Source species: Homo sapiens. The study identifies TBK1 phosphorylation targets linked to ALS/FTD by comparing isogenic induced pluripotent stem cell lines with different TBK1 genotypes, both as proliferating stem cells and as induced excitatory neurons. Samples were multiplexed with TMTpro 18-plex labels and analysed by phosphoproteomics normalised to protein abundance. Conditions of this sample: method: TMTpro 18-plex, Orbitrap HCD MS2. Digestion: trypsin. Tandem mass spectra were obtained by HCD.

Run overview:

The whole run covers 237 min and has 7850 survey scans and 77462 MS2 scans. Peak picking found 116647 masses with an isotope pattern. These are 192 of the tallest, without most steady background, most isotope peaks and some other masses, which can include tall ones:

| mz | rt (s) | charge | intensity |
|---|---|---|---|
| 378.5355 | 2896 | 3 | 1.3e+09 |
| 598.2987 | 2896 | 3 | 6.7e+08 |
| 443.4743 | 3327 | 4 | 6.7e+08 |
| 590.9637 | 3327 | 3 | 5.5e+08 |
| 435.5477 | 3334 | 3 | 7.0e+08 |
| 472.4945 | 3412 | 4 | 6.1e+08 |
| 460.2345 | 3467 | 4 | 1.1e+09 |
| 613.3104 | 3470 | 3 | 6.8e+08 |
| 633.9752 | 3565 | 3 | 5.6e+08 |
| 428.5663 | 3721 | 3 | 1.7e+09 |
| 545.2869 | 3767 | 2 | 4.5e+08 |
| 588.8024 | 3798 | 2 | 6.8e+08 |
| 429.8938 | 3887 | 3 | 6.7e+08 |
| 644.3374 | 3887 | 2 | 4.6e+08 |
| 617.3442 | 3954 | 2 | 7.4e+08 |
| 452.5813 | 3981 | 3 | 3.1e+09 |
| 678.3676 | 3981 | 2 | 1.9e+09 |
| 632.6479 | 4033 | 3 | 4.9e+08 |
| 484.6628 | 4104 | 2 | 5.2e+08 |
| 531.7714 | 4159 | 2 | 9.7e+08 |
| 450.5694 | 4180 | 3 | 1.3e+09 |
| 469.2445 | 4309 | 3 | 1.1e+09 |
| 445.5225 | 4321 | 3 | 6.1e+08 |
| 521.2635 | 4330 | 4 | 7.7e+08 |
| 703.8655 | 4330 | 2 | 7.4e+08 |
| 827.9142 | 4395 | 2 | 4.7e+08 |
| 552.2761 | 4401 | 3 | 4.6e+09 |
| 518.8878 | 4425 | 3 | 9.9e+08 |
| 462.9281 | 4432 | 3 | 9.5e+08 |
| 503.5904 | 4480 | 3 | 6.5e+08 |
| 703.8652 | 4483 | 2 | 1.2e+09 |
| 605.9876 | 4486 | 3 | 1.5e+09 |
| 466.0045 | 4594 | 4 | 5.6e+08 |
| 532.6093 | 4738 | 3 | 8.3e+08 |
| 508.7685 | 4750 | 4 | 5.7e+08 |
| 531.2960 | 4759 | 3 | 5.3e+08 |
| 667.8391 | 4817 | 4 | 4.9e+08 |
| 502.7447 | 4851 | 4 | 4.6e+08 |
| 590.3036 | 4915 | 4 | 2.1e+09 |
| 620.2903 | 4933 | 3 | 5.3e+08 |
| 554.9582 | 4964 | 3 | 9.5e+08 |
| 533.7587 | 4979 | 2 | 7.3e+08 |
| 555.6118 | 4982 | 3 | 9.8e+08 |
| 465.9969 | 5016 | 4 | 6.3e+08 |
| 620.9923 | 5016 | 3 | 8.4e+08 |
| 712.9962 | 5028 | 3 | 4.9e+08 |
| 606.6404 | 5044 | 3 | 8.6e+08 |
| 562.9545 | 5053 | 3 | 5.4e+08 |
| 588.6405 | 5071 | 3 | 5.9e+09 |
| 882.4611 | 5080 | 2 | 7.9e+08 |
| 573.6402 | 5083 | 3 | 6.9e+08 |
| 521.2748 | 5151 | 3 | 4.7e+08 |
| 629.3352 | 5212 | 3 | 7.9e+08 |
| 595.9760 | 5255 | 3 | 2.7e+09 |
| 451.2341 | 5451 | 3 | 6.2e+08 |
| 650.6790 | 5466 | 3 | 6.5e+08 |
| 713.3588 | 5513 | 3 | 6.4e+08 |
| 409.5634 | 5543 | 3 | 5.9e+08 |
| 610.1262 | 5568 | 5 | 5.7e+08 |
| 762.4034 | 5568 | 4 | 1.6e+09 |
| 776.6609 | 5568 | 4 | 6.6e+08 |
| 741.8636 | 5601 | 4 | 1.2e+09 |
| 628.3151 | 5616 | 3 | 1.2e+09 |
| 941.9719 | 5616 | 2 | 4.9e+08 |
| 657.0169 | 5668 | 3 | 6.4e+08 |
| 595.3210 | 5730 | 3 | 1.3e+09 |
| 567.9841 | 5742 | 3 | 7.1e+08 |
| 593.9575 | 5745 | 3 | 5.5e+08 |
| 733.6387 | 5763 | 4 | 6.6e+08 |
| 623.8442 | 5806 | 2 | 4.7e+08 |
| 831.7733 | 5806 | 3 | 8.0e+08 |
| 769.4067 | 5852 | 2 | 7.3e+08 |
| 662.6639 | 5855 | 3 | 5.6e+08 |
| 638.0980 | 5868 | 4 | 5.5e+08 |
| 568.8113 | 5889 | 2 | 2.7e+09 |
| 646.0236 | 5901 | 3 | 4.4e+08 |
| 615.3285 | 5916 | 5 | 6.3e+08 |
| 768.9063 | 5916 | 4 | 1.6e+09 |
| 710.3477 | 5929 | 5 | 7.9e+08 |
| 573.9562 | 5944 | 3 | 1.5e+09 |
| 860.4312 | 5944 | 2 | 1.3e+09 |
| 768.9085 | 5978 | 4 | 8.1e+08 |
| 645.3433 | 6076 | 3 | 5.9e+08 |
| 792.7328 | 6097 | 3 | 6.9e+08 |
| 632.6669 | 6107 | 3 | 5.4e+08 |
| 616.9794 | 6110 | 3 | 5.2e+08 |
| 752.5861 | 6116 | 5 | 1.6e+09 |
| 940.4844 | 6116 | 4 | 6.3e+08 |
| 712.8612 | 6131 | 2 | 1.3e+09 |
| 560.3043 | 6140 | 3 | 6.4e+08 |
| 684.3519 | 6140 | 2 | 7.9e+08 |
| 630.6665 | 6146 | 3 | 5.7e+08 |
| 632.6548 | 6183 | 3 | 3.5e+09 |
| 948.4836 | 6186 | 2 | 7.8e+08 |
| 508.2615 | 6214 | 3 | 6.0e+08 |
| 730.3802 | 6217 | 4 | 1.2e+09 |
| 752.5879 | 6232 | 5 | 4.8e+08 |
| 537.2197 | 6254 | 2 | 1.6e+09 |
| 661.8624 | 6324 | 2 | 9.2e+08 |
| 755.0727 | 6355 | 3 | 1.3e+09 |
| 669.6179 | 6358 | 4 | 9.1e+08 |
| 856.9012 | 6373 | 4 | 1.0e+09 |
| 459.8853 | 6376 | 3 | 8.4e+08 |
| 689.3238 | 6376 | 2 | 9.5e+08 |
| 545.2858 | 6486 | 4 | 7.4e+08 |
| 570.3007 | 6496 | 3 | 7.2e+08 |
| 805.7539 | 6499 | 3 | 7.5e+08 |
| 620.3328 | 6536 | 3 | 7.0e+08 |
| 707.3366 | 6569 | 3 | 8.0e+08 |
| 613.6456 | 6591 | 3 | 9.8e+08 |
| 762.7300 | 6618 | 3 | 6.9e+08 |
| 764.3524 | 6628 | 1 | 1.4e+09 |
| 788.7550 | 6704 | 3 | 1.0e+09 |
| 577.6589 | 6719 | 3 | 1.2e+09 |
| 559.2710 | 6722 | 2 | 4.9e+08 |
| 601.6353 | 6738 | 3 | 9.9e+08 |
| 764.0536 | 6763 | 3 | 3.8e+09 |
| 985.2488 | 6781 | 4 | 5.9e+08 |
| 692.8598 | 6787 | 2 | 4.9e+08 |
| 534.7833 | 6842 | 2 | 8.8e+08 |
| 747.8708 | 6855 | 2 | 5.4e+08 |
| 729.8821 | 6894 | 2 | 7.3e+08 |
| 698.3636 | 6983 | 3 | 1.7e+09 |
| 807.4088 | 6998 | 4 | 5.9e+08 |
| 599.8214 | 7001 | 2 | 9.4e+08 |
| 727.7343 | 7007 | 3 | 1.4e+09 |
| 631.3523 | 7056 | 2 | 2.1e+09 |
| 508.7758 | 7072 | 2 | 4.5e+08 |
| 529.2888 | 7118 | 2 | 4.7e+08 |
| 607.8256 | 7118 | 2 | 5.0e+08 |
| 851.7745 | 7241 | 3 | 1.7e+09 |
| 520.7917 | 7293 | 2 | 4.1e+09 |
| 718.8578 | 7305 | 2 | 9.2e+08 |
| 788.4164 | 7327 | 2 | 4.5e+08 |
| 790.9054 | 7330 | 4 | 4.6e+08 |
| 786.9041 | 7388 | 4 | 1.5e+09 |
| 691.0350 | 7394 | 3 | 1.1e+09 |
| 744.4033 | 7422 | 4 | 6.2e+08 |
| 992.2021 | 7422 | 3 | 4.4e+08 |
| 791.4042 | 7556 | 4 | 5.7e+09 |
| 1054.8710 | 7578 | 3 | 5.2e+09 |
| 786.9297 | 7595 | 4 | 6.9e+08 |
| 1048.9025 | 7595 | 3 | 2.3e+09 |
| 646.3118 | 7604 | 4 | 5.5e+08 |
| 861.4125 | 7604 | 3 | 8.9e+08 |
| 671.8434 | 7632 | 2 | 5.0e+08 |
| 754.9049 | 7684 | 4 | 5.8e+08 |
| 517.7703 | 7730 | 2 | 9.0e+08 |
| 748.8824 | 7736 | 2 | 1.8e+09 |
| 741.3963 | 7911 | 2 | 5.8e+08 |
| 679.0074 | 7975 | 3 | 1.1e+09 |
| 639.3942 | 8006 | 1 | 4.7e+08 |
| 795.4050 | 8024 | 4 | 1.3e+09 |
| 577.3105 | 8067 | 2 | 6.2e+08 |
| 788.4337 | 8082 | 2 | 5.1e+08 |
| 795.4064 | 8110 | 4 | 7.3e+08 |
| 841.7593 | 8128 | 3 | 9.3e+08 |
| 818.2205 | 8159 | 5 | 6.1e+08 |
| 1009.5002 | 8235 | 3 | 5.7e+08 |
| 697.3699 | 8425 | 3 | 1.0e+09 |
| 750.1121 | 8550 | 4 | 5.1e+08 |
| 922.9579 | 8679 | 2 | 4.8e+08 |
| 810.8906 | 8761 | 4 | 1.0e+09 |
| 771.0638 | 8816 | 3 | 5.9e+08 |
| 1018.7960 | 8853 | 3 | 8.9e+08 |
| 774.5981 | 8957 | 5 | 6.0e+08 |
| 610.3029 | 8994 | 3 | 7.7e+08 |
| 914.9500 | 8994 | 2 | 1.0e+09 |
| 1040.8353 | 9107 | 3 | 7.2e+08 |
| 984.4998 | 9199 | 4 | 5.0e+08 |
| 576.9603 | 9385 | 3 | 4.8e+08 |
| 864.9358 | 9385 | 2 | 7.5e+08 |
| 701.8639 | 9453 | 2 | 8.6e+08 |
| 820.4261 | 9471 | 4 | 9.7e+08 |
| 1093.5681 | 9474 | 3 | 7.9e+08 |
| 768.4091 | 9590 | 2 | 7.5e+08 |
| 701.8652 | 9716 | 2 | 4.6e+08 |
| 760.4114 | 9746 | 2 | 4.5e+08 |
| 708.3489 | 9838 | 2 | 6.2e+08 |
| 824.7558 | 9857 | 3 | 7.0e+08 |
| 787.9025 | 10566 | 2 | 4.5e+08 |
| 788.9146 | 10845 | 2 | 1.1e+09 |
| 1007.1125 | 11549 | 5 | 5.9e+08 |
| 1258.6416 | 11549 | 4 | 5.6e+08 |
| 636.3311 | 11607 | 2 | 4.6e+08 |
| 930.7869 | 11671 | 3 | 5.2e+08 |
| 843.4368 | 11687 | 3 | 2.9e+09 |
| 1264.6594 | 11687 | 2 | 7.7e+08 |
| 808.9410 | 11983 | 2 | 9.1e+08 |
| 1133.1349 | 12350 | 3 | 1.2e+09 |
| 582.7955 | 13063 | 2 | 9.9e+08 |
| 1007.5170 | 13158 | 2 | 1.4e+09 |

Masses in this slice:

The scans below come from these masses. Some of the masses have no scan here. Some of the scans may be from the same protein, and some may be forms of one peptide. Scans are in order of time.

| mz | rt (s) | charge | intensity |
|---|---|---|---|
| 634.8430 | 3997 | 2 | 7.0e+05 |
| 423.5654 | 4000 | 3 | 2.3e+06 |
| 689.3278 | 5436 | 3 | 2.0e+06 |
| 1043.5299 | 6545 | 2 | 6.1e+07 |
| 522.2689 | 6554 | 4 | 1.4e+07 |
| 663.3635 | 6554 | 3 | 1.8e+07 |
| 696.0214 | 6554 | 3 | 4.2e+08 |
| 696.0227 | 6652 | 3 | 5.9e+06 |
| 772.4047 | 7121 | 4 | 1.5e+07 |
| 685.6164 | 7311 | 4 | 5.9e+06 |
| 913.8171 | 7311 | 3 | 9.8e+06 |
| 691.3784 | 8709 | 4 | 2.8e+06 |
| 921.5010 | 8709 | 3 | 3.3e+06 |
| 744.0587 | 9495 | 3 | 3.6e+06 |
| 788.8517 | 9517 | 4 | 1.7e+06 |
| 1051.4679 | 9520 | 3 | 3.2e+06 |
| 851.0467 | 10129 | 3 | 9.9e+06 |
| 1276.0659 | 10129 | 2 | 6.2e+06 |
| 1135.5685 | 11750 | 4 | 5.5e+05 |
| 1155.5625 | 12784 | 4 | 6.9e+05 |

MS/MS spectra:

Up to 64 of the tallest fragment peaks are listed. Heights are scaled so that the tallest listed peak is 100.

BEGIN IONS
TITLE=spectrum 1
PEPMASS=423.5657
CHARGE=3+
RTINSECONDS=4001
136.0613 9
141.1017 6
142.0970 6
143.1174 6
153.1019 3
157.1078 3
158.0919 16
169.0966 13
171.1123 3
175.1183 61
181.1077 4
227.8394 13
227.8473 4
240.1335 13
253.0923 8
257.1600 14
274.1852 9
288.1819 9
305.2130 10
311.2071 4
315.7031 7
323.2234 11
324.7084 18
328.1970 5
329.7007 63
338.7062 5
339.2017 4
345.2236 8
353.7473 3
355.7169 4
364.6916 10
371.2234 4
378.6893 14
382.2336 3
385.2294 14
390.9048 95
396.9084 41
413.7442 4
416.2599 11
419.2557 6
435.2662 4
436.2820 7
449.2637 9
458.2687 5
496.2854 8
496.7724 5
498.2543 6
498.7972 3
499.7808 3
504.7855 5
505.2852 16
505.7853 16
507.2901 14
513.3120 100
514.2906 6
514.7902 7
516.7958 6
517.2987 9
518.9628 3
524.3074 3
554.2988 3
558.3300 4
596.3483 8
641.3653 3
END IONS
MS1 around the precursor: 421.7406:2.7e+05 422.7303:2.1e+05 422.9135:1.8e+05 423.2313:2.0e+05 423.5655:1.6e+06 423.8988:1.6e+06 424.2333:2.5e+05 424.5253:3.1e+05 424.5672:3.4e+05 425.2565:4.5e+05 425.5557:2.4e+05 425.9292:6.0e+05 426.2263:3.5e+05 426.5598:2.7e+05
Ranking: {"(tmtpro)-NRT(ph)PAAVR": 0.99}
From: Acidic leucine-rich nuclear phosphoprotein 32 family member B (ANP32B, Q92688)
Annotation: 175.1183 y1+, 274.1852 y2+, 345.2236 y3+, 416.2599 y4+, 513.3120 y5+, 257.1600 y5++, 419.2557 b1+, 288.1819 b2++, 378.6893 b3++, 498.2543 b6++, 157.1078 y1-H2O+, 158.0919 y1-NH3+, 328.1970 y3-NH3+, 496.2854 y5-NH3+, 596.3483 y6-H3PO4+, 558.3300 b2-NH3+, 329.7007 b3-H3PO4++, 413.7442 b5-H3PO4++, 449.2637 b6-H3PO4++, 498.7972 b7-H3PO4++, 390.9048 prec-H3PO4+++, 141.1017 internal PA-CO, 143.1174 internal AV-CO, 169.0966 internal PA, 171.1123 internal AV, 240.1335 internal PAA, 339.2017 internal PAAV, 305.2130 tag ion

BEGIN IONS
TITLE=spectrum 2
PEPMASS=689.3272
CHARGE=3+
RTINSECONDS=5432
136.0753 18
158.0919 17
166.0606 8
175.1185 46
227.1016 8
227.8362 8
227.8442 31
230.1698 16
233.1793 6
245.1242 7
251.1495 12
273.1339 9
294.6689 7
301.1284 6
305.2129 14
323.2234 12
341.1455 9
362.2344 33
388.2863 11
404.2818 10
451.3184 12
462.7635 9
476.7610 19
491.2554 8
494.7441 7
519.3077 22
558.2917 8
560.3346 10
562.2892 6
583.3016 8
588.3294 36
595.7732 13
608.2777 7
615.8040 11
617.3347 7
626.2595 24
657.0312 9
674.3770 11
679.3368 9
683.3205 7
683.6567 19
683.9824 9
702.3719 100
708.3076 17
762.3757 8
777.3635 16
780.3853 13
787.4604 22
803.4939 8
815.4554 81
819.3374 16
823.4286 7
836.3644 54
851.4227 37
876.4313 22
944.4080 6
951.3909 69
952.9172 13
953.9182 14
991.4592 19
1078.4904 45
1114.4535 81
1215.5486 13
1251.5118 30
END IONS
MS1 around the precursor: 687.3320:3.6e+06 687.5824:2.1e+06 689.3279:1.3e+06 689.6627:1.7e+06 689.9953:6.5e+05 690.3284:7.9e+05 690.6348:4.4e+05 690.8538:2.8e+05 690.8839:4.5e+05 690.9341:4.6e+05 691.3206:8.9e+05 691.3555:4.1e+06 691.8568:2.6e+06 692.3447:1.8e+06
Ranking: {"(tmtpro)-GPENLHYDQGC(cam)QTSR": 0.99}
From: Zinc finger MYM-type protein 2 (ZMYM2, Q9UBW7)
Annotation: 175.1185 y1+, 491.2554 y4+, 708.3076 y6+, 836.3644 y7+, 951.3909 y8+, 1114.4535 y9+, 1251.5118 y10+, 626.2595 y10++, 362.2344 b1+, 588.3294 b3+, 702.3719 b4+, 815.4554 b5+, 476.7610 b6++, 558.2917 b7++, 615.8040 b8++, 158.0919 y1-NH3+, 245.1242 y2-NH3+, 819.3374 y7-NH3+, 560.3346 a3+, 674.3770 a4+, 787.4604 a5+, 683.3205 prec-H2O+++, 227.1016 internal PE, 251.1495 internal LH, 273.1339 internal HY-CO, 301.1284 internal HY, 341.1455 internal PEN, 136.0753 imm(Y), 305.2129 tag ion

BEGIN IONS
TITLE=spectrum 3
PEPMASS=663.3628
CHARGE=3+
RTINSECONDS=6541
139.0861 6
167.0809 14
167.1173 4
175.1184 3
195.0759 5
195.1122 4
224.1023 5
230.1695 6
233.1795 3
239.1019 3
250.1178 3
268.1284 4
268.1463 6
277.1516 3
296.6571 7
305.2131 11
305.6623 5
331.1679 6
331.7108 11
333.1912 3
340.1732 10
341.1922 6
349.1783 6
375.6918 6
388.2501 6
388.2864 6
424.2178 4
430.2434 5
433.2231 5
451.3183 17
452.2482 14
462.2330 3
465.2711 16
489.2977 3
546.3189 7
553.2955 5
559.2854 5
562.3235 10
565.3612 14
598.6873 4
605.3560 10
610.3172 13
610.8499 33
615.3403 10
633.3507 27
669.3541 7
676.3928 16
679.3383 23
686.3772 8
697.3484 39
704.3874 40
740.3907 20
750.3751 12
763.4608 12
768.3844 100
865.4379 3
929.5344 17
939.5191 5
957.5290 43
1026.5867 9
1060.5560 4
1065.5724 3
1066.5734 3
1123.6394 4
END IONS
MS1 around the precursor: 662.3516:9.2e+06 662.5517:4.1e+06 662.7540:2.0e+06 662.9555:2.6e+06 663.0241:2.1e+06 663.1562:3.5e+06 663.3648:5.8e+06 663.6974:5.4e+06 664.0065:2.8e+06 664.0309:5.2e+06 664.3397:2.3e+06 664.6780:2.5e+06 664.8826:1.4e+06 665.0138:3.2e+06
Ranking: {"(tmtpro)-M(ox)TGSAPPPS(-h2o)PTPNK(tmtpro)": 0.85}
From: Zinc finger MYM-type protein 2 (ZMYM2, Q9UBW7)
Annotation: 451.3183 y1+, 565.3612 y2+, 331.7108 y3++, 763.4608 y4+, 929.5344 y6+, 465.2711 y6++, 1026.5867 y7+, 1123.6394 y8+, 562.3235 y8++, 610.8499 y9++, 452.2482 b1+, 553.2955 b2+, 610.3172 b3+, 697.3484 b4+, 768.3844 b5+, 865.4379 b6+, 489.2977 b2-CH4SO+, 546.3189 b3-CH4SO+, 633.3507 b4-CH4SO+, 679.3383 b4-H2O+, 704.3874 b5-CH4SO+, 750.3751 b5-H2O+, 669.3541 a4+, 740.3907 a5+, 139.0861 internal PS(-h2o)-CO, 167.0809 internal PS(-h2o), 167.1173 internal PP-CO, 195.1122 internal PP, 250.1178 internal S(-h2o)PT-H2O, 268.1284 internal S(-h2o)PT, 462.2330 internal PPS(-h2o)PT, 559.2854 internal PPPS(-h2o)PT, 305.2131 tag ion

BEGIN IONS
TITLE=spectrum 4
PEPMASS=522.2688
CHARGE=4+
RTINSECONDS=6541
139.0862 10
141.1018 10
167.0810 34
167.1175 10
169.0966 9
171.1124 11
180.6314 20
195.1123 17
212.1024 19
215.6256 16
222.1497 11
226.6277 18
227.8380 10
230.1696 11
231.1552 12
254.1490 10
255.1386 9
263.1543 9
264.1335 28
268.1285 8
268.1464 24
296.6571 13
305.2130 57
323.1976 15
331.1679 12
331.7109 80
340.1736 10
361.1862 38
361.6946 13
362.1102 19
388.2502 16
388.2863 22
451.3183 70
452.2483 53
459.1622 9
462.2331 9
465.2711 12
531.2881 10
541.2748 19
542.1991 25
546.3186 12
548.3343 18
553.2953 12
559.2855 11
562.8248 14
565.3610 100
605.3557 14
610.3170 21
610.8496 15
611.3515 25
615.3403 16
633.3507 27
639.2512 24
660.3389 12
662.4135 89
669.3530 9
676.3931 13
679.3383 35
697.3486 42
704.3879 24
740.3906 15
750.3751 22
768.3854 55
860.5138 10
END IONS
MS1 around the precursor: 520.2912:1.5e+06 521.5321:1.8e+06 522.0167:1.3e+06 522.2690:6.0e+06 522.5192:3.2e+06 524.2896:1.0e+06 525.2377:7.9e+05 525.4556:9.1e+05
Relative to scan 3, this peptide measures about 97.98 Da heavier. The peaks in common include that scan's b1+, b2+, b3+, b4+, b5+, y1+, y2+ and y3++.
Ranking: {"(tmtpro)-M(ox)TGSAPPPS(ph)PTPNK(tmtpro)": 0.95}
From: Zinc finger MYM-type protein 2 (ZMYM2, Q9UBW7)
Annotation: 451.3183 y1+, 565.3610 y2+, 662.4135 y3+, 331.7109 y3++, 860.5138 y5+, 452.2483 b1+, 553.2953 b2+, 610.3170 b3+, 697.3486 b4+, 768.3854 b5+, 548.3343 y2-NH3+, 323.1976 y3-NH3++, 465.2711 y6-H3PO4++, 610.8496 y9-H3PO4++, 546.3186 b3-CH4SO+, 633.3507 b4-CH4SO+, 679.3383 b4-H2O+, 704.3879 b5-CH4SO+, 750.3751 b5-H2O+, 669.3530 a4+, 740.3906 a5+, 141.1018 internal AP-CO, 167.1175 internal PP-CO, 169.0966 internal AP, 195.1123 internal PP, 212.1024 internal PN, 362.1102 internal PPS(ph), 459.1622 internal PPPS(ph), 305.2130 tag ion

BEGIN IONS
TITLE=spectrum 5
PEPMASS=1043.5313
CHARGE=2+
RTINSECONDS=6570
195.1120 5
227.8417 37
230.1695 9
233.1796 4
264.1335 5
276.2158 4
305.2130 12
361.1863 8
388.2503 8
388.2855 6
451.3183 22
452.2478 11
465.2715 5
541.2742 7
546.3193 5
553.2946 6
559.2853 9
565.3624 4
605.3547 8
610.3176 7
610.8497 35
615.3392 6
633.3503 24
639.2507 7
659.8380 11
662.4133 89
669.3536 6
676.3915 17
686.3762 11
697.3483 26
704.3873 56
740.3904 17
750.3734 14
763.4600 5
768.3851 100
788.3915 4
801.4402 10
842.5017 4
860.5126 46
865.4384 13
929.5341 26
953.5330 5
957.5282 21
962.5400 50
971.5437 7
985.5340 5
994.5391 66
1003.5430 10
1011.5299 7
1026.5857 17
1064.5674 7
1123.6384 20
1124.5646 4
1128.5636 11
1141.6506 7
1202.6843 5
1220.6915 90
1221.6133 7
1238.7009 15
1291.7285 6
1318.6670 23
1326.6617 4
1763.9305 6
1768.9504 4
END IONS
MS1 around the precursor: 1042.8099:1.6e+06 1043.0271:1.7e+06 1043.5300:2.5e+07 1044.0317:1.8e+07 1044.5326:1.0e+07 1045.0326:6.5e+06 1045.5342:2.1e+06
The same neutral mass as scan 4, in a different charge state and at about the same time. Recurring here: that scan's b2+, b3+, b4+, b5+, y1+, y2+, y3+ and y5+.
Ranking: {"(tmtpro)-M(ox)TGSAPPPS(ph)PTPNK(tmtpro)": 0.99}
From: Zinc finger MYM-type protein 2 (ZMYM2, Q9UBW7)
Annotation: 451.3183 y1+, 565.3624 y2+, 662.4133 y3+, 763.4600 y4+, 860.5126 y5+, 1124.5646 y7+, 1221.6133 y8+, 1318.6670 y9+, 659.8380 y9++, 452.2478 b1+, 553.2946 b2+, 610.3176 b3+, 697.3483 b4+, 768.3851 b5+, 865.4384 b6+, 842.5017 y5-H2O+, 929.5341 y6-H3PO4+, 1026.5857 y7-H3PO4+, 1123.6384 y8-H3PO4+, 1220.6915 y9-H3PO4+, 610.8497 y9-H3PO4++, 1291.7285 y10-H3PO4+, 546.3193 b3-CH4SO+, 633.3503 b4-CH4SO+, 704.3873 b5-CH4SO+, 750.3734 b5-H2O+, 801.4402 b6-CH4SO+, 1128.5636 b9-H3PO4+, 1326.6617 b11-H3PO4+, 669.3536 a4+, 740.3904 a5+, 994.5391 prec-H3PO4++, 1011.5299 prec-CH4SO++, 195.1120 internal PP, 305.2130 tag ion

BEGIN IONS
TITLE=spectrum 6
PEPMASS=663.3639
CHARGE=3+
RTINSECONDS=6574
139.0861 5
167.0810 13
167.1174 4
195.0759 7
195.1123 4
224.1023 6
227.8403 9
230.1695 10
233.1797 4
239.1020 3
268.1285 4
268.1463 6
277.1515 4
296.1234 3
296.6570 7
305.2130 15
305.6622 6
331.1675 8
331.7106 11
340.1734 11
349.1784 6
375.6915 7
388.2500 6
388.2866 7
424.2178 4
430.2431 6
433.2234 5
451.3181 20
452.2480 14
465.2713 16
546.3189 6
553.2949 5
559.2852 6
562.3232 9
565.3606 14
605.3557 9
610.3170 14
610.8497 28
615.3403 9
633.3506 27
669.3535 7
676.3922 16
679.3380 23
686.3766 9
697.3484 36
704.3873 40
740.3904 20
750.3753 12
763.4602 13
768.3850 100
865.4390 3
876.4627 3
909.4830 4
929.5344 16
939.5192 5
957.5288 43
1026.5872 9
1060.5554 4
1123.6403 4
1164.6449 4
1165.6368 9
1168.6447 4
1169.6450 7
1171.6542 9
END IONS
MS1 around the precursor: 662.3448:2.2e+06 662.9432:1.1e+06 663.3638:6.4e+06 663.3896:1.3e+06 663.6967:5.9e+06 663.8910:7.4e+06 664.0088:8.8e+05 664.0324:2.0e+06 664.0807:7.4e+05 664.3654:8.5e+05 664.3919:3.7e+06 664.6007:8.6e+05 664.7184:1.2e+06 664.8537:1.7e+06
The same precursor as scan 3. Shared peaks include that scan's y3++, y4+, y6+, y6++, y7+, y8+, y8++ and y9++.
Ranking: {"(tmtpro)-M(ox)TGSAPPPS(-h2o)PTPNK(tmtpro)": 0.85}
From: Zinc finger MYM-type protein 2 (ZMYM2, Q9UBW7)
Annotation: 451.3181 y1+, 565.3606 y2+, 331.7106 y3++, 763.4602 y4+, 929.5344 y6+, 465.2713 y6++, 1026.5872 y7+, 1123.6403 y8+, 562.3232 y8++, 610.8497 y9++, 452.2480 b1+, 553.2949 b2+, 610.3170 b3+, 697.3484 b4+, 768.3850 b5+, 865.4390 b6+, 546.3189 b3-CH4SO+, 633.3506 b4-CH4SO+, 679.3380 b4-H2O+, 704.3873 b5-CH4SO+, 750.3753 b5-H2O+, 669.3535 a4+, 740.3904 a5+, 139.0861 internal PS(-h2o)-CO, 167.0810 internal PS(-h2o), 167.1174 internal PP-CO, 195.1123 internal PP, 268.1285 internal S(-h2o)PT, 559.2852 internal PPPS(-h2o)PT, 305.2130 tag ion

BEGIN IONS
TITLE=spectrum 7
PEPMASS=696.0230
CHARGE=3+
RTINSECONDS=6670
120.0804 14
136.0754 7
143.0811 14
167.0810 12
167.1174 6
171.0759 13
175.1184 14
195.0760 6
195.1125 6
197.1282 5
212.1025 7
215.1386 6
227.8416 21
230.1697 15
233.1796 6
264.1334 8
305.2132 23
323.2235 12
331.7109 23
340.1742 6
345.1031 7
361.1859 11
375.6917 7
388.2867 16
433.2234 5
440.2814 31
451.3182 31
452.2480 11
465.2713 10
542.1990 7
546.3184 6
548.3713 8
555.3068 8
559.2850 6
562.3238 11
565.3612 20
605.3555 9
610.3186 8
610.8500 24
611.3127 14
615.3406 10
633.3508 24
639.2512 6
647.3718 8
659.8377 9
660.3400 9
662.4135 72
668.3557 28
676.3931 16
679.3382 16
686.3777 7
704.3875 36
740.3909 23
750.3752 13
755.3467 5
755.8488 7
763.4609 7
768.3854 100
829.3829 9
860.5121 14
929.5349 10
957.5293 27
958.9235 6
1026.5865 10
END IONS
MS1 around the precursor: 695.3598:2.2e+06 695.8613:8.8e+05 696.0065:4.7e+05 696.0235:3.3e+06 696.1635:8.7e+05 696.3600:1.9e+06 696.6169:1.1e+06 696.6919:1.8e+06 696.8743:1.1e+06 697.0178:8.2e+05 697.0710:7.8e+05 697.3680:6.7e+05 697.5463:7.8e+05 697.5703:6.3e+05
Same neutral mass as scan 5, in a different charge state, but 2 min later. Recurring here: that scan's b3+, b5+, y1+, y2+, y3+, y4+, y5+ and y9++.
Ranking: {"(tmtpro)-M(ox)TGSAPPPS(ph)PTPNK(tmtpro)": 0.99}
From: Zinc finger MYM-type protein 2 (ZMYM2, Q9UBW7)
Annotation: 451.3182 y1+, 565.3612 y2+, 662.4135 y3+, 331.7109 y3++, 763.4609 y4+, 860.5121 y5+, 611.3127 y8++, 659.8377 y9++, 452.2480 b1+, 610.3186 b3+, 768.3854 b5+, 929.5349 y6-H3PO4+, 465.2713 y6-H3PO4++, 1026.5865 y7-H3PO4+, 562.3238 y8-H3PO4++, 610.8500 y9-H3PO4++, 546.3184 b3-CH4SO+, 633.3508 b4-CH4SO+, 679.3382 b4-H2O+, 704.3875 b5-CH4SO+, 750.3752 b5-H2O+, 740.3909 a5+, 167.1174 internal PP-CO, 195.1125 internal PP, 212.1025 internal PN, 305.2132 tag ion, 660.3400 y9++ isotope

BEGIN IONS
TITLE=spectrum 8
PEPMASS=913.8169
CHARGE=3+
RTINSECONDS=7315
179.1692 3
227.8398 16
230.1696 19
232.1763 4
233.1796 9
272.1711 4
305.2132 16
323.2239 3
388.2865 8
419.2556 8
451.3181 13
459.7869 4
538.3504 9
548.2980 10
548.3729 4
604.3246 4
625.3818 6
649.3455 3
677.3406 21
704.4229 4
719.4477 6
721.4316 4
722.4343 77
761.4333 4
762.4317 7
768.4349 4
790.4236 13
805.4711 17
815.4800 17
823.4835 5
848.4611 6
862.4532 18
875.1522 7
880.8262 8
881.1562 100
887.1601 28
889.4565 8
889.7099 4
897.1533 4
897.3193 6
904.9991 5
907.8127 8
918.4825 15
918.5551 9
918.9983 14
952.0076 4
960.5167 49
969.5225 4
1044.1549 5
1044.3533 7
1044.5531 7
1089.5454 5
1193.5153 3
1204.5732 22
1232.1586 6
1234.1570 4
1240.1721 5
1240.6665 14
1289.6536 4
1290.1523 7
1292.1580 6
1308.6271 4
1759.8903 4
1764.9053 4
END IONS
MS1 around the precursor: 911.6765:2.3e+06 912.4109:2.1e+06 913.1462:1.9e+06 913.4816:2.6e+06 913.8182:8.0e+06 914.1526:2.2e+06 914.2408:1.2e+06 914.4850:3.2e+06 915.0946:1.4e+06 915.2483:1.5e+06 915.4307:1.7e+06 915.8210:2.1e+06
Ranking: {"(tmtpro)-NEELQGNDSK(tmtpro)IT(ph)PSSK(tmtpro)": 0.99}
From: Zinc finger MYM-type protein 2 (ZMYM2, Q9UBW7)
Annotation: 451.3181 y1+, 538.3504 y2+, 625.3818 y3+, 722.4343 y4+, 768.4349 y8++, 419.2556 b1+, 548.2980 b2+, 677.3406 b3+, 790.4236 b4+, 918.4825 b5+, 1089.5454 b7+, 1204.5732 b8+, 862.4532 b10++, 918.9983 b11++, 704.4229 y4-H2O+, 805.4711 y5-H3PO4+, 918.5551 y6-H3PO4+, 719.4477 y8-H3PO4++, 960.5167 b12-H3PO4++, 649.3455 a3+, 762.4317 a4+, 881.1562 prec-H3PO4+++, 907.8127 prec-H2O+++, 305.2132 tag ion

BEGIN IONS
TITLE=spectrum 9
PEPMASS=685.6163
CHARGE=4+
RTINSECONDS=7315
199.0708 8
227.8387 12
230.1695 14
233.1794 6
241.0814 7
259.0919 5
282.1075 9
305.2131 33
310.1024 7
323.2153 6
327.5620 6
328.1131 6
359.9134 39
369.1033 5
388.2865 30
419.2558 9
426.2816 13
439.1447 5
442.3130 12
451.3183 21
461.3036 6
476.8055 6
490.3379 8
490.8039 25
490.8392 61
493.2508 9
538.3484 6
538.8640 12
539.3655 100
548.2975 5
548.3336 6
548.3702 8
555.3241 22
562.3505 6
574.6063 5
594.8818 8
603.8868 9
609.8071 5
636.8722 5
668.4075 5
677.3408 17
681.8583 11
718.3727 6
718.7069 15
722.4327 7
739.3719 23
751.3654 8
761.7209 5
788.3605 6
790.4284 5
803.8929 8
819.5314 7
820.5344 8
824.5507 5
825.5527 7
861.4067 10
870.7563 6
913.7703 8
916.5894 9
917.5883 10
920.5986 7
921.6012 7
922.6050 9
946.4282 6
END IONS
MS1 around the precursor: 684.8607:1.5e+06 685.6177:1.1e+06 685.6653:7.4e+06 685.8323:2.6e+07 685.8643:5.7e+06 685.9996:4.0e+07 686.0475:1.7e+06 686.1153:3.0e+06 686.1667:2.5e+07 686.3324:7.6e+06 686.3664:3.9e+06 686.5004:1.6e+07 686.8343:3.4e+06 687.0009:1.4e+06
The same neutral mass as scan 8, at another charge and at about the same time. Recurring here: that scan's b1+, b2+, b3+, b4+, y1+, y2+ and y4+.
Ranking: {"(tmtpro)-NEELQGNDSK(tmtpro)IT(ph)PSSK(tmtpro)": 0.75, "(tmtpro)-NEELQGNDS(ph)K(tmtpro)ITPSSK(tmtpro)": 0.15}
The peaks do not settle the modification site.
From: Zinc finger MYM-type protein 2 (ZMYM2, Q9UBW7)
Annotation for the first candidate: 451.3183 y1+, 538.3484 y2+, 722.4327 y4+, 419.2558 b1+, 548.2975 b2+, 677.3408 b3+, 790.4284 b4+, 305.2131 tag ion

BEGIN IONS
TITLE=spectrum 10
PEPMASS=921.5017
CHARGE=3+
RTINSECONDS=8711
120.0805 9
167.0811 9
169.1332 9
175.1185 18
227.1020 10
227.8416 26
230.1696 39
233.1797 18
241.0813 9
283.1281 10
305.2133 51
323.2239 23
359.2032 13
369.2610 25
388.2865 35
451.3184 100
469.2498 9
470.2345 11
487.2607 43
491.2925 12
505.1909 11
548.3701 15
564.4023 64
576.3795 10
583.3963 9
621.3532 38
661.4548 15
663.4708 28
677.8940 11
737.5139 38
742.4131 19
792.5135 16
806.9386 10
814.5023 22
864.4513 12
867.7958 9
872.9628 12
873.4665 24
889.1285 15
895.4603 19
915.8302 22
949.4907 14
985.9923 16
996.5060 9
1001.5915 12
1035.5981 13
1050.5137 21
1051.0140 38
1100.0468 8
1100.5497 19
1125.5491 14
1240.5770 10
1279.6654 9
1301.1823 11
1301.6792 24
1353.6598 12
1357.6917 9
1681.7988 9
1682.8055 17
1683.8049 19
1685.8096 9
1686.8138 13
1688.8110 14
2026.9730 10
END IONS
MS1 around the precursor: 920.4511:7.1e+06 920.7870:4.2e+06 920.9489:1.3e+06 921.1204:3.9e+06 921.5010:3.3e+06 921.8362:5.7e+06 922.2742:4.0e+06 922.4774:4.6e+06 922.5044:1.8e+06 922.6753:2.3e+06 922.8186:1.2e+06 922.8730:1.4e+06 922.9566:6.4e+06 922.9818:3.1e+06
Ranking: {"(tmtpro)-K(tmtpro)PEYDLEEDDQEVLK(tmtpro)": 0.99}
From: Origin recognition complex subunit 2 (ORC2, Q13416)
Annotation: 451.3184 y1+, 564.4023 y2+, 663.4708 y3+, 792.5135 y4+, 1035.5981 y6+, 1279.6654 y8+, 737.5139 b1+, 369.2610 b1++, 621.3532 b5++, 677.8940 b6++, 742.4131 b7++, 806.9386 b8++, 864.4513 b9++, 985.9923 b11++, 1050.5137 b12++, 1100.0468 b13++, 915.8302 prec-NH3+++, 505.1909 internal PEYD, 305.2133 tag ion, 1051.0140 b12++ isotope, 1100.5497 b13++ isotope

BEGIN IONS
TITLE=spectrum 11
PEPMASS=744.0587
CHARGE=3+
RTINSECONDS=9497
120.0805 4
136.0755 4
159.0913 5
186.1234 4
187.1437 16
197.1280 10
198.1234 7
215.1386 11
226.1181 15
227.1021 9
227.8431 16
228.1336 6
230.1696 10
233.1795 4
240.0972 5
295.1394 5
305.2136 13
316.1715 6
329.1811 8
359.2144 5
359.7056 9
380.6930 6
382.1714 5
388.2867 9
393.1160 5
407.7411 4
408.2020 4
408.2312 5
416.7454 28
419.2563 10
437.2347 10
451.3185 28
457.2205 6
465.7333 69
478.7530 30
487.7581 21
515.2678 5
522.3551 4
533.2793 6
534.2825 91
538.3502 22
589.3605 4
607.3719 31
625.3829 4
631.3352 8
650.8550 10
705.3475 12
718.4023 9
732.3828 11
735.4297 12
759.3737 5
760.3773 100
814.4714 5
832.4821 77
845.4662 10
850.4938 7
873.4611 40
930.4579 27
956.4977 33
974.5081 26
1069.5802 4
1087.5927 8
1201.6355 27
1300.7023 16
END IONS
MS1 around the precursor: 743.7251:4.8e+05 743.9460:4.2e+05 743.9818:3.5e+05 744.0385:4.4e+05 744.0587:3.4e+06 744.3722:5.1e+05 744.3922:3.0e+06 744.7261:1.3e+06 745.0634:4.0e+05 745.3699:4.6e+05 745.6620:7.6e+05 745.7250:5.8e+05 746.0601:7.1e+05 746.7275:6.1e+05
Ranking: {"(tmtpro)-NDPEITINVPQS(ph)SK(tmtpro)": 0.98}
From: Origin recognition complex subunit 2 (ORC2, Q13416)
Annotation: 451.3185 y1+, 538.3502 y2+, 705.3475 y3+, 930.4579 y5+, 465.7333 y5++, 515.2678 y6++, 419.2563 b1+, 534.2825 b2+, 631.3352 b3+, 760.3773 b4+, 873.4611 b5+, 974.5081 b6+, 1087.5927 b7+, 1201.6355 b8+, 1300.7023 b9+, 607.3719 y3-H3PO4+, 735.4297 y4-H3PO4+, 408.2020 y4-H2O++, 832.4821 y5-H3PO4+, 416.7454 y5-H3PO4++, 457.2205 y5-NH3++, 956.4977 b6-H2O+, 1069.5802 b7-H2O+, 732.3828 a4+, 845.4662 a5+, 187.1437 internal IT-CO, 197.1280 internal VP, 198.1234 internal PQ-CO, 215.1386 internal IT, 226.1181 internal PQ, 227.1021 internal PE, 228.1336 internal IN, 329.1811 internal TIN, 393.1160 internal PQS(ph), 305.2136 tag ion

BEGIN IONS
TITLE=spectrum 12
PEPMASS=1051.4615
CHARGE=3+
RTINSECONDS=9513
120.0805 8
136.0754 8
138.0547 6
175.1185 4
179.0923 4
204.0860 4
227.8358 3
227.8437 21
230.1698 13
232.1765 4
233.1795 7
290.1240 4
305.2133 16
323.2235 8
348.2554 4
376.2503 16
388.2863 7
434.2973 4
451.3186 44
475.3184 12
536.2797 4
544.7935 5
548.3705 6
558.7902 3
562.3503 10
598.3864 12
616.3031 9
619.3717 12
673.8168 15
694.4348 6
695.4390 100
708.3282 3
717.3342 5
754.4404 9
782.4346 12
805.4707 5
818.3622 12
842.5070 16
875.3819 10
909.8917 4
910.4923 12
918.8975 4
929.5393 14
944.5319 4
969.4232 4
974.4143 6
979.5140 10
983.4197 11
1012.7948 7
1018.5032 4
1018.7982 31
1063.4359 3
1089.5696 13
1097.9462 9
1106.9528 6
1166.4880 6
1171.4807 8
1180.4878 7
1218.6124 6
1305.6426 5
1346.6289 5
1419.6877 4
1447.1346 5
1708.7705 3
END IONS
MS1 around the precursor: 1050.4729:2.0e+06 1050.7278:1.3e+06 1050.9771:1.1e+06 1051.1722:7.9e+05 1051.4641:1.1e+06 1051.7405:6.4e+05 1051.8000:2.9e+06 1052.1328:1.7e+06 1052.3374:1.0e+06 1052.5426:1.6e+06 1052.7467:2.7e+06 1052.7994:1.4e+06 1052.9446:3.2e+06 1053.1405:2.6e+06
Ranking: {"(tmtpro)-AVSGYQS(ph)HDDSSDNSEC(cam)SFPFK(tmtpro)": 0.99}
From: Zinc finger MYM-type protein 2 (ZMYM2, Q9UBW7)
Annotation: 451.3186 y1+, 598.3864 y2+, 695.4390 y3+, 842.5070 y4+, 929.5393 y5+, 1089.5696 y6+, 1218.6124 y7+, 1305.6426 y8+, 1419.6877 y9+, 1708.7705 y12+, 376.2503 b1+, 475.3184 b2+, 562.3503 b3+, 619.3717 b4+, 782.4346 b5+, 910.4923 b6+, 536.2797 y6-H2O++, 979.5140 b7-H3PO4+, 558.7902 b8-H3PO4++, 616.3031 b9-H3PO4++, 1346.6289 b10-H3PO4+, 673.8168 b10-H3PO4++, 717.3342 b11-H3PO4++, 818.3622 b13-H3PO4++, 875.3819 b14-H3PO4++, 918.8975 b15-H3PO4++, 983.4197 b16-H3PO4++, 1063.4359 b17-H3PO4++, 1106.9528 b18-H3PO4++, 1180.4878 b19-H3PO4++, 348.2554 a1+, 754.4404 a5+, 1018.7982 prec-H3PO4+++, 120.0805 imm(F), 136.0754 imm(Y), 305.2133 tag ion

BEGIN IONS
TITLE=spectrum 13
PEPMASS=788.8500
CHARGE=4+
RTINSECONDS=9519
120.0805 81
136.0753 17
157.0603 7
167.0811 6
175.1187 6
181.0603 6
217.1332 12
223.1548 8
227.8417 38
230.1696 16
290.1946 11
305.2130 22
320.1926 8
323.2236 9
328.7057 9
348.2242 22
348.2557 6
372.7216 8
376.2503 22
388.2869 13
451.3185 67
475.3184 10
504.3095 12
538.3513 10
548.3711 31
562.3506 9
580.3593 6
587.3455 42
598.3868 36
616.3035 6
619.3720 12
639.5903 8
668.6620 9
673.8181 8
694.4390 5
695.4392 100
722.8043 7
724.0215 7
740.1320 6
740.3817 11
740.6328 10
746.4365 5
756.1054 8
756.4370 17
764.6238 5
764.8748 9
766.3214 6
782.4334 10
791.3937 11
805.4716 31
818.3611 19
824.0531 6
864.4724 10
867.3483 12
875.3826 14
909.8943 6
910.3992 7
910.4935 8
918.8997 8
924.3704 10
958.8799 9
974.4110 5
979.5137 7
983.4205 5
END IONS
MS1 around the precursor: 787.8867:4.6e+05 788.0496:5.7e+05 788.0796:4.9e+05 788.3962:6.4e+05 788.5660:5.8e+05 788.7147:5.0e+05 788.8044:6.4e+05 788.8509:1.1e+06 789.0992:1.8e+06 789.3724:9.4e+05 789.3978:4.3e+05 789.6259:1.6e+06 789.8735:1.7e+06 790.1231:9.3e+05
Same neutral mass as scan 12, at another charge and at about the same time. Shared peaks include scan 12's b2+, b3+, b4+, b5+, b6+, y1+, y2+ and y3+.
Ranking: {"(tmtpro)-AVSGYQS(ph)HDDSSDNSEC(cam)SFPFK(tmtpro)": 0.99}
From: Zinc finger MYM-type protein 2 (ZMYM2, Q9UBW7)
Annotation: 451.3185 y1+, 598.3868 y2+, 695.4392 y3+, 348.2242 y3++, 376.2503 b1+, 475.3184 b2+, 562.3506 b3+, 619.3720 b4+, 782.4334 b5+, 910.4935 b6+, 722.8043 b10++, 766.3214 b11++, 867.3483 b13++, 924.3704 b14++, 979.5137 b7-H3PO4+, 616.3035 b9-H3PO4++, 673.8181 b10-H3PO4++, 818.3611 b13-H3PO4++, 875.3826 b14-H3PO4++, 918.8997 b15-H3PO4++, 958.8799 b15-H2O++, 983.4205 b16-H3PO4++, 348.2557 a1+, 120.0805 imm(F), 136.0753 imm(Y), 305.2130 tag ion

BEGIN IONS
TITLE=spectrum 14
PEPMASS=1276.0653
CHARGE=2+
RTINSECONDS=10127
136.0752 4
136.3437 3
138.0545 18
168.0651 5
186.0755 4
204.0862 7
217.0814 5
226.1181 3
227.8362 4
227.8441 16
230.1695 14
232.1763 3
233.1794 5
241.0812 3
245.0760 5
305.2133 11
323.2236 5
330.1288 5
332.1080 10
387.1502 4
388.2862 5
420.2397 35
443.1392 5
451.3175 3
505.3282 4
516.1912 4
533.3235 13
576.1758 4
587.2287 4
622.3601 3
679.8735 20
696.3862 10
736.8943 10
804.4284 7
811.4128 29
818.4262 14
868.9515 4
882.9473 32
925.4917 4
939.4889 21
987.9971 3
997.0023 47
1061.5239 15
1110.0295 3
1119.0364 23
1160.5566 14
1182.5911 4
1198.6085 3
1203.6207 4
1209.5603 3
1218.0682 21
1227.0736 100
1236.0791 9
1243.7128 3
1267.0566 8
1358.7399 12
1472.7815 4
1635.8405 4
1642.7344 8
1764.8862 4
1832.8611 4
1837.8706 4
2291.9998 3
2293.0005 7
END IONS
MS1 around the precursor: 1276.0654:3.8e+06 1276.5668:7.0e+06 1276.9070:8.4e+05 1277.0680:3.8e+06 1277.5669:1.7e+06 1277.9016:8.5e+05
Ranking: {"(tmtpro)-DIYDK(tmtpro)DNYELDEDT(ph)D": 0.99}
From: Zinc finger MYM-type protein 2 (ZMYM2, Q9UBW7)
Annotation: 420.2397 b1+, 533.3235 b2+, 696.3862 b3+, 811.4128 b4+, 1243.7128 b5+, 1358.7399 b6+, 1472.7815 b7+, 736.8943 b7++, 1635.8405 b8+, 818.4262 b8++, 1764.8862 b9+, 882.9473 b9++, 939.4889 b10++, 997.0023 b11++, 1061.5239 b12++, 1119.0364 b13++, 217.0814 y2-H3PO4+, 332.1080 y3-H3PO4+, 576.1758 y5-H3PO4+, 1642.7344 y11-H3PO4+, 987.9971 b11-H2O++, 1110.0295 b13-H2O++, 1160.5566 b14-H3PO4++, 505.3282 a2+, 1227.0736 prec-H3PO4++, 1267.0566 prec-H2O++, 245.0760 internal DE, 136.0752 imm(Y), 305.2133 tag ion

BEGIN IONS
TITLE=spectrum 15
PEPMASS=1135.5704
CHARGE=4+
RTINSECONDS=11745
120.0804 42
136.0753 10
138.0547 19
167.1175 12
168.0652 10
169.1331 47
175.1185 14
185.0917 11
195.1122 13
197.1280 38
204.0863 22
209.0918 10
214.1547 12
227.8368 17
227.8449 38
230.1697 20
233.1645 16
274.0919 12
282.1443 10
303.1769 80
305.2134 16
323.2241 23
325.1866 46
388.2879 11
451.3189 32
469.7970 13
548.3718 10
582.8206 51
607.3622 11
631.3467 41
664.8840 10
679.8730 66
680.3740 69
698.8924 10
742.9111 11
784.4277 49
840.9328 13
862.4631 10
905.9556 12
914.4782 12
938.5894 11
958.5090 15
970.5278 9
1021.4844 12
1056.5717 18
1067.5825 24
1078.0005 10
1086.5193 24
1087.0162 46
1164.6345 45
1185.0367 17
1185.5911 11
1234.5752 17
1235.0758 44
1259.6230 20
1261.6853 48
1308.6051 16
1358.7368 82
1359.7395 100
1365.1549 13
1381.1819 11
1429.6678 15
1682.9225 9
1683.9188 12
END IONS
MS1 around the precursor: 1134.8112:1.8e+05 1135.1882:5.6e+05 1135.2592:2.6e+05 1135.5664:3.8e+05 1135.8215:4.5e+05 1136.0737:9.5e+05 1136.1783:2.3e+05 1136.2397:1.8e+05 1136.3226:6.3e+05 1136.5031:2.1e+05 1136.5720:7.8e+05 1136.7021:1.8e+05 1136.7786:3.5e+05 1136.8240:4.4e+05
Ranking: {"(tmtpro)-SNK(tmtpro)FQNS(ph)SVEDDDDVVFIEPVQPPPPSVPVVADQR": 0.80, "(tmtpro)-SNK(tmtpro)FQNSS(ph)VEDDDDVVFIEPVQPPPPSVPVVADQR": 0.15}
The peaks do not settle the modification site.
From: Zinc finger MYM-type protein 2 (ZMYM2, Q9UBW7)
Annotation for the first candidate: 175.1185 y1+, 303.1769 y2+, 784.4277 y7+, 970.5278 y9+, 1067.5825 y10+, 1164.6345 y11+, 582.8206 y11++, 1261.6853 y12+, 631.3467 y12++, 1358.7368 y13+, 679.8730 y13++, 1682.9225 y16+, 938.5894 b3+, 469.7970 b3++, 607.3622 b5++, 840.9328 b9++, 1078.0005 b13++, 1185.0367 b15++, 1234.5752 b16++, 698.8924 b7-H3PO4++, 1086.5193 b14-H3PO4++, 1185.5911 b16-H3PO4++, 167.1175 internal PP-CO, 169.1331 internal PV-CO, 185.0917 internal PS, 195.1122 internal PP, 197.1280 internal PV, 282.1443 internal PPS, 325.1866 internal PVQ, 120.0804 imm(F), 305.2134 tag ion, 680.3740 y13++ isotope, 1087.0162 b14-H3PO4++ isotope, 1235.0758 b16++ isotope, 1359.7395 y13+ isotope, 1683.9188 y16+ isotope

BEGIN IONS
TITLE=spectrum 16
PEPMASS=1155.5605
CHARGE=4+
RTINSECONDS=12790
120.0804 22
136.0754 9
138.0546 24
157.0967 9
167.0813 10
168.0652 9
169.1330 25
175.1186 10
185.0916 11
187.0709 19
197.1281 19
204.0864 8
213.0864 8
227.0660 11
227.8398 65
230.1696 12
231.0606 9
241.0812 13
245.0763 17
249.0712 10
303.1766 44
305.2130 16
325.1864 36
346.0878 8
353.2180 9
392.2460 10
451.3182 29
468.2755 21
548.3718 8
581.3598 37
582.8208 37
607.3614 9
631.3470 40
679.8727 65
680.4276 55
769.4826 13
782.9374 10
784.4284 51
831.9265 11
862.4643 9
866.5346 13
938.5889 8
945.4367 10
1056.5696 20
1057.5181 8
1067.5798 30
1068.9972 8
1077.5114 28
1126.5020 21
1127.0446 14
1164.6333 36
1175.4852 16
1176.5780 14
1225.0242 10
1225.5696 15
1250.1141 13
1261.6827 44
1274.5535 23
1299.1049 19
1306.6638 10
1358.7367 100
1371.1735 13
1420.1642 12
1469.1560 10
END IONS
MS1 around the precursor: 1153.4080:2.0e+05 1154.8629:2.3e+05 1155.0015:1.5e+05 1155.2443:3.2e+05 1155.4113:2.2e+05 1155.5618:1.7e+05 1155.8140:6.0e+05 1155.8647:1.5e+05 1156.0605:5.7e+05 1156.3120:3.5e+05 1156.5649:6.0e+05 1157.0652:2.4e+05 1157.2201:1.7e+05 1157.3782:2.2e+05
Ranking: {"(tmtpro)-SNK(tmtpro)FQNS(ph)S(ph)VEDDDDVVFIEPVQPPPPSVPVVADQR": 0.99}
From: Zinc finger MYM-type protein 2 (ZMYM2, Q9UBW7)
Annotation: 175.1186 y1+, 303.1766 y2+, 784.4284 y7+, 1067.5798 y10+, 1164.6333 y11+, 582.8208 y11++, 1261.6827 y12+, 631.3470 y12++, 1358.7367 y13+, 679.8727 y13++, 392.2460 b1+, 938.5889 b3+, 607.3614 b5++, 945.4367 b10++, 1175.4852 b14++, 1225.0242 b15++, 1274.5535 b16++, 1469.1560 b19++, 831.9265 b9-H3PO4++, 1126.5020 b14-H3PO4++, 1225.5696 b16-H3PO4++, 1299.1049 b17-H3PO4++, 1420.1642 b19-H3PO4++, 157.0967 internal PS-CO, 167.0813 internal PS-H2O, 169.1330 internal PV-CO, 185.0916 internal PS, 187.0709 internal AD, 197.1281 internal PV, 227.0660 internal ED-H2O, 231.0606 internal DD, 245.0763 internal ED, 325.1864 internal PVQ, 346.0878 internal DDD, 120.0804 imm(F), 305.2130 tag ion

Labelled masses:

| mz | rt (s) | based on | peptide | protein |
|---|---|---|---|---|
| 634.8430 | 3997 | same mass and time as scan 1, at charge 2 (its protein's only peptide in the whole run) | (tmtpro)-NRT(ph)PAAVR | ANP32B (rests on one peptide) |
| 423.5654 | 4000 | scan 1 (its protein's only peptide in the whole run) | (tmtpro)-NRT(ph)PAAVR | ANP32B (rests on one peptide) |
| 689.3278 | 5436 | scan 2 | (tmtpro)-GPENLHYDQGC(cam)QTSR | ZMYM2 |
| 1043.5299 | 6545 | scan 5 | (tmtpro)-M(ox)TGSAPPPS(ph)PTPNK(tmtpro) | ZMYM2 |
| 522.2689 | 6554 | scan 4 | (tmtpro)-M(ox)TGSAPPPS(ph)PTPNK(tmtpro) | ZMYM2 |
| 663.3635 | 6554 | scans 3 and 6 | (tmtpro)-M(ox)TGSAPPPS(-h2o)PTPNK(tmtpro) | ZMYM2 |
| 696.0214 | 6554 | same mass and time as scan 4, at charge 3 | (tmtpro)-M(ox)TGSAPPPS(ph)PTPNK(tmtpro) | ZMYM2 |
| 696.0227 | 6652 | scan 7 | (tmtpro)-M(ox)TGSAPPPS(ph)PTPNK(tmtpro) | ZMYM2 |
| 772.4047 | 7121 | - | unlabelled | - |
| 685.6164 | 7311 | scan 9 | (tmtpro)-NEELQGNDSK(tmtpro)IT(ph)PSSK(tmtpro) (site uncertain) | ZMYM2 |
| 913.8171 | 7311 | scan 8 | (tmtpro)-NEELQGNDSK(tmtpro)IT(ph)PSSK(tmtpro) | ZMYM2 |
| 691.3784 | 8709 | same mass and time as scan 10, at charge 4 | (tmtpro)-K(tmtpro)PEYDLEEDDQEVLK(tmtpro) | ORC2 |
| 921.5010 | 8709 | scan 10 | (tmtpro)-K(tmtpro)PEYDLEEDDQEVLK(tmtpro) | ORC2 |
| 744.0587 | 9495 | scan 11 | (tmtpro)-NDPEITINVPQS(ph)SK(tmtpro) | ORC2 |
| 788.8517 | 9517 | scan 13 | (tmtpro)-AVSGYQS(ph)HDDSSDNSEC(cam)SFPFK(tmtpro) | ZMYM2 |
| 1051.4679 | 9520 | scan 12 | (tmtpro)-AVSGYQS(ph)HDDSSDNSEC(cam)SFPFK(tmtpro) | ZMYM2 |
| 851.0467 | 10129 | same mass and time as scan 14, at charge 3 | (tmtpro)-DIYDK(tmtpro)DNYELDEDT(ph)D | ZMYM2 |
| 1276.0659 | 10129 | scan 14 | (tmtpro)-DIYDK(tmtpro)DNYELDEDT(ph)D | ZMYM2 |
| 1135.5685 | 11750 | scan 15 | (tmtpro)-SNK(tmtpro)FQNS(ph)SVEDDDDVVFIEPVQPPPPSVPVVADQR (site uncertain) | ZMYM2 |
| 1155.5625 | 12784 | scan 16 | (tmtpro)-SNK(tmtpro)FQNS(ph)S(ph)VEDDDDVVFIEPVQPPPPSVPVVADQR | ZMYM2 |

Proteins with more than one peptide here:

- Scans 2, 3, 4, 5, 6, 7, 8, 9, 12, 13, 14, 15 and 16: 6 peptides of Zinc finger MYM-type protein 2 (ZMYM2, Q9UBW7). These scans cover residues 46-80, 89-104, 813-827, 830-843, 1050-1071 and 1363-1377 of its 1377 residues.
- Scans 10 and 11: 2 peptides of Origin recognition complex subunit 2 (ORC2, Q13416). These scans cover residues 52-66 and 127-140 of its 577 residues.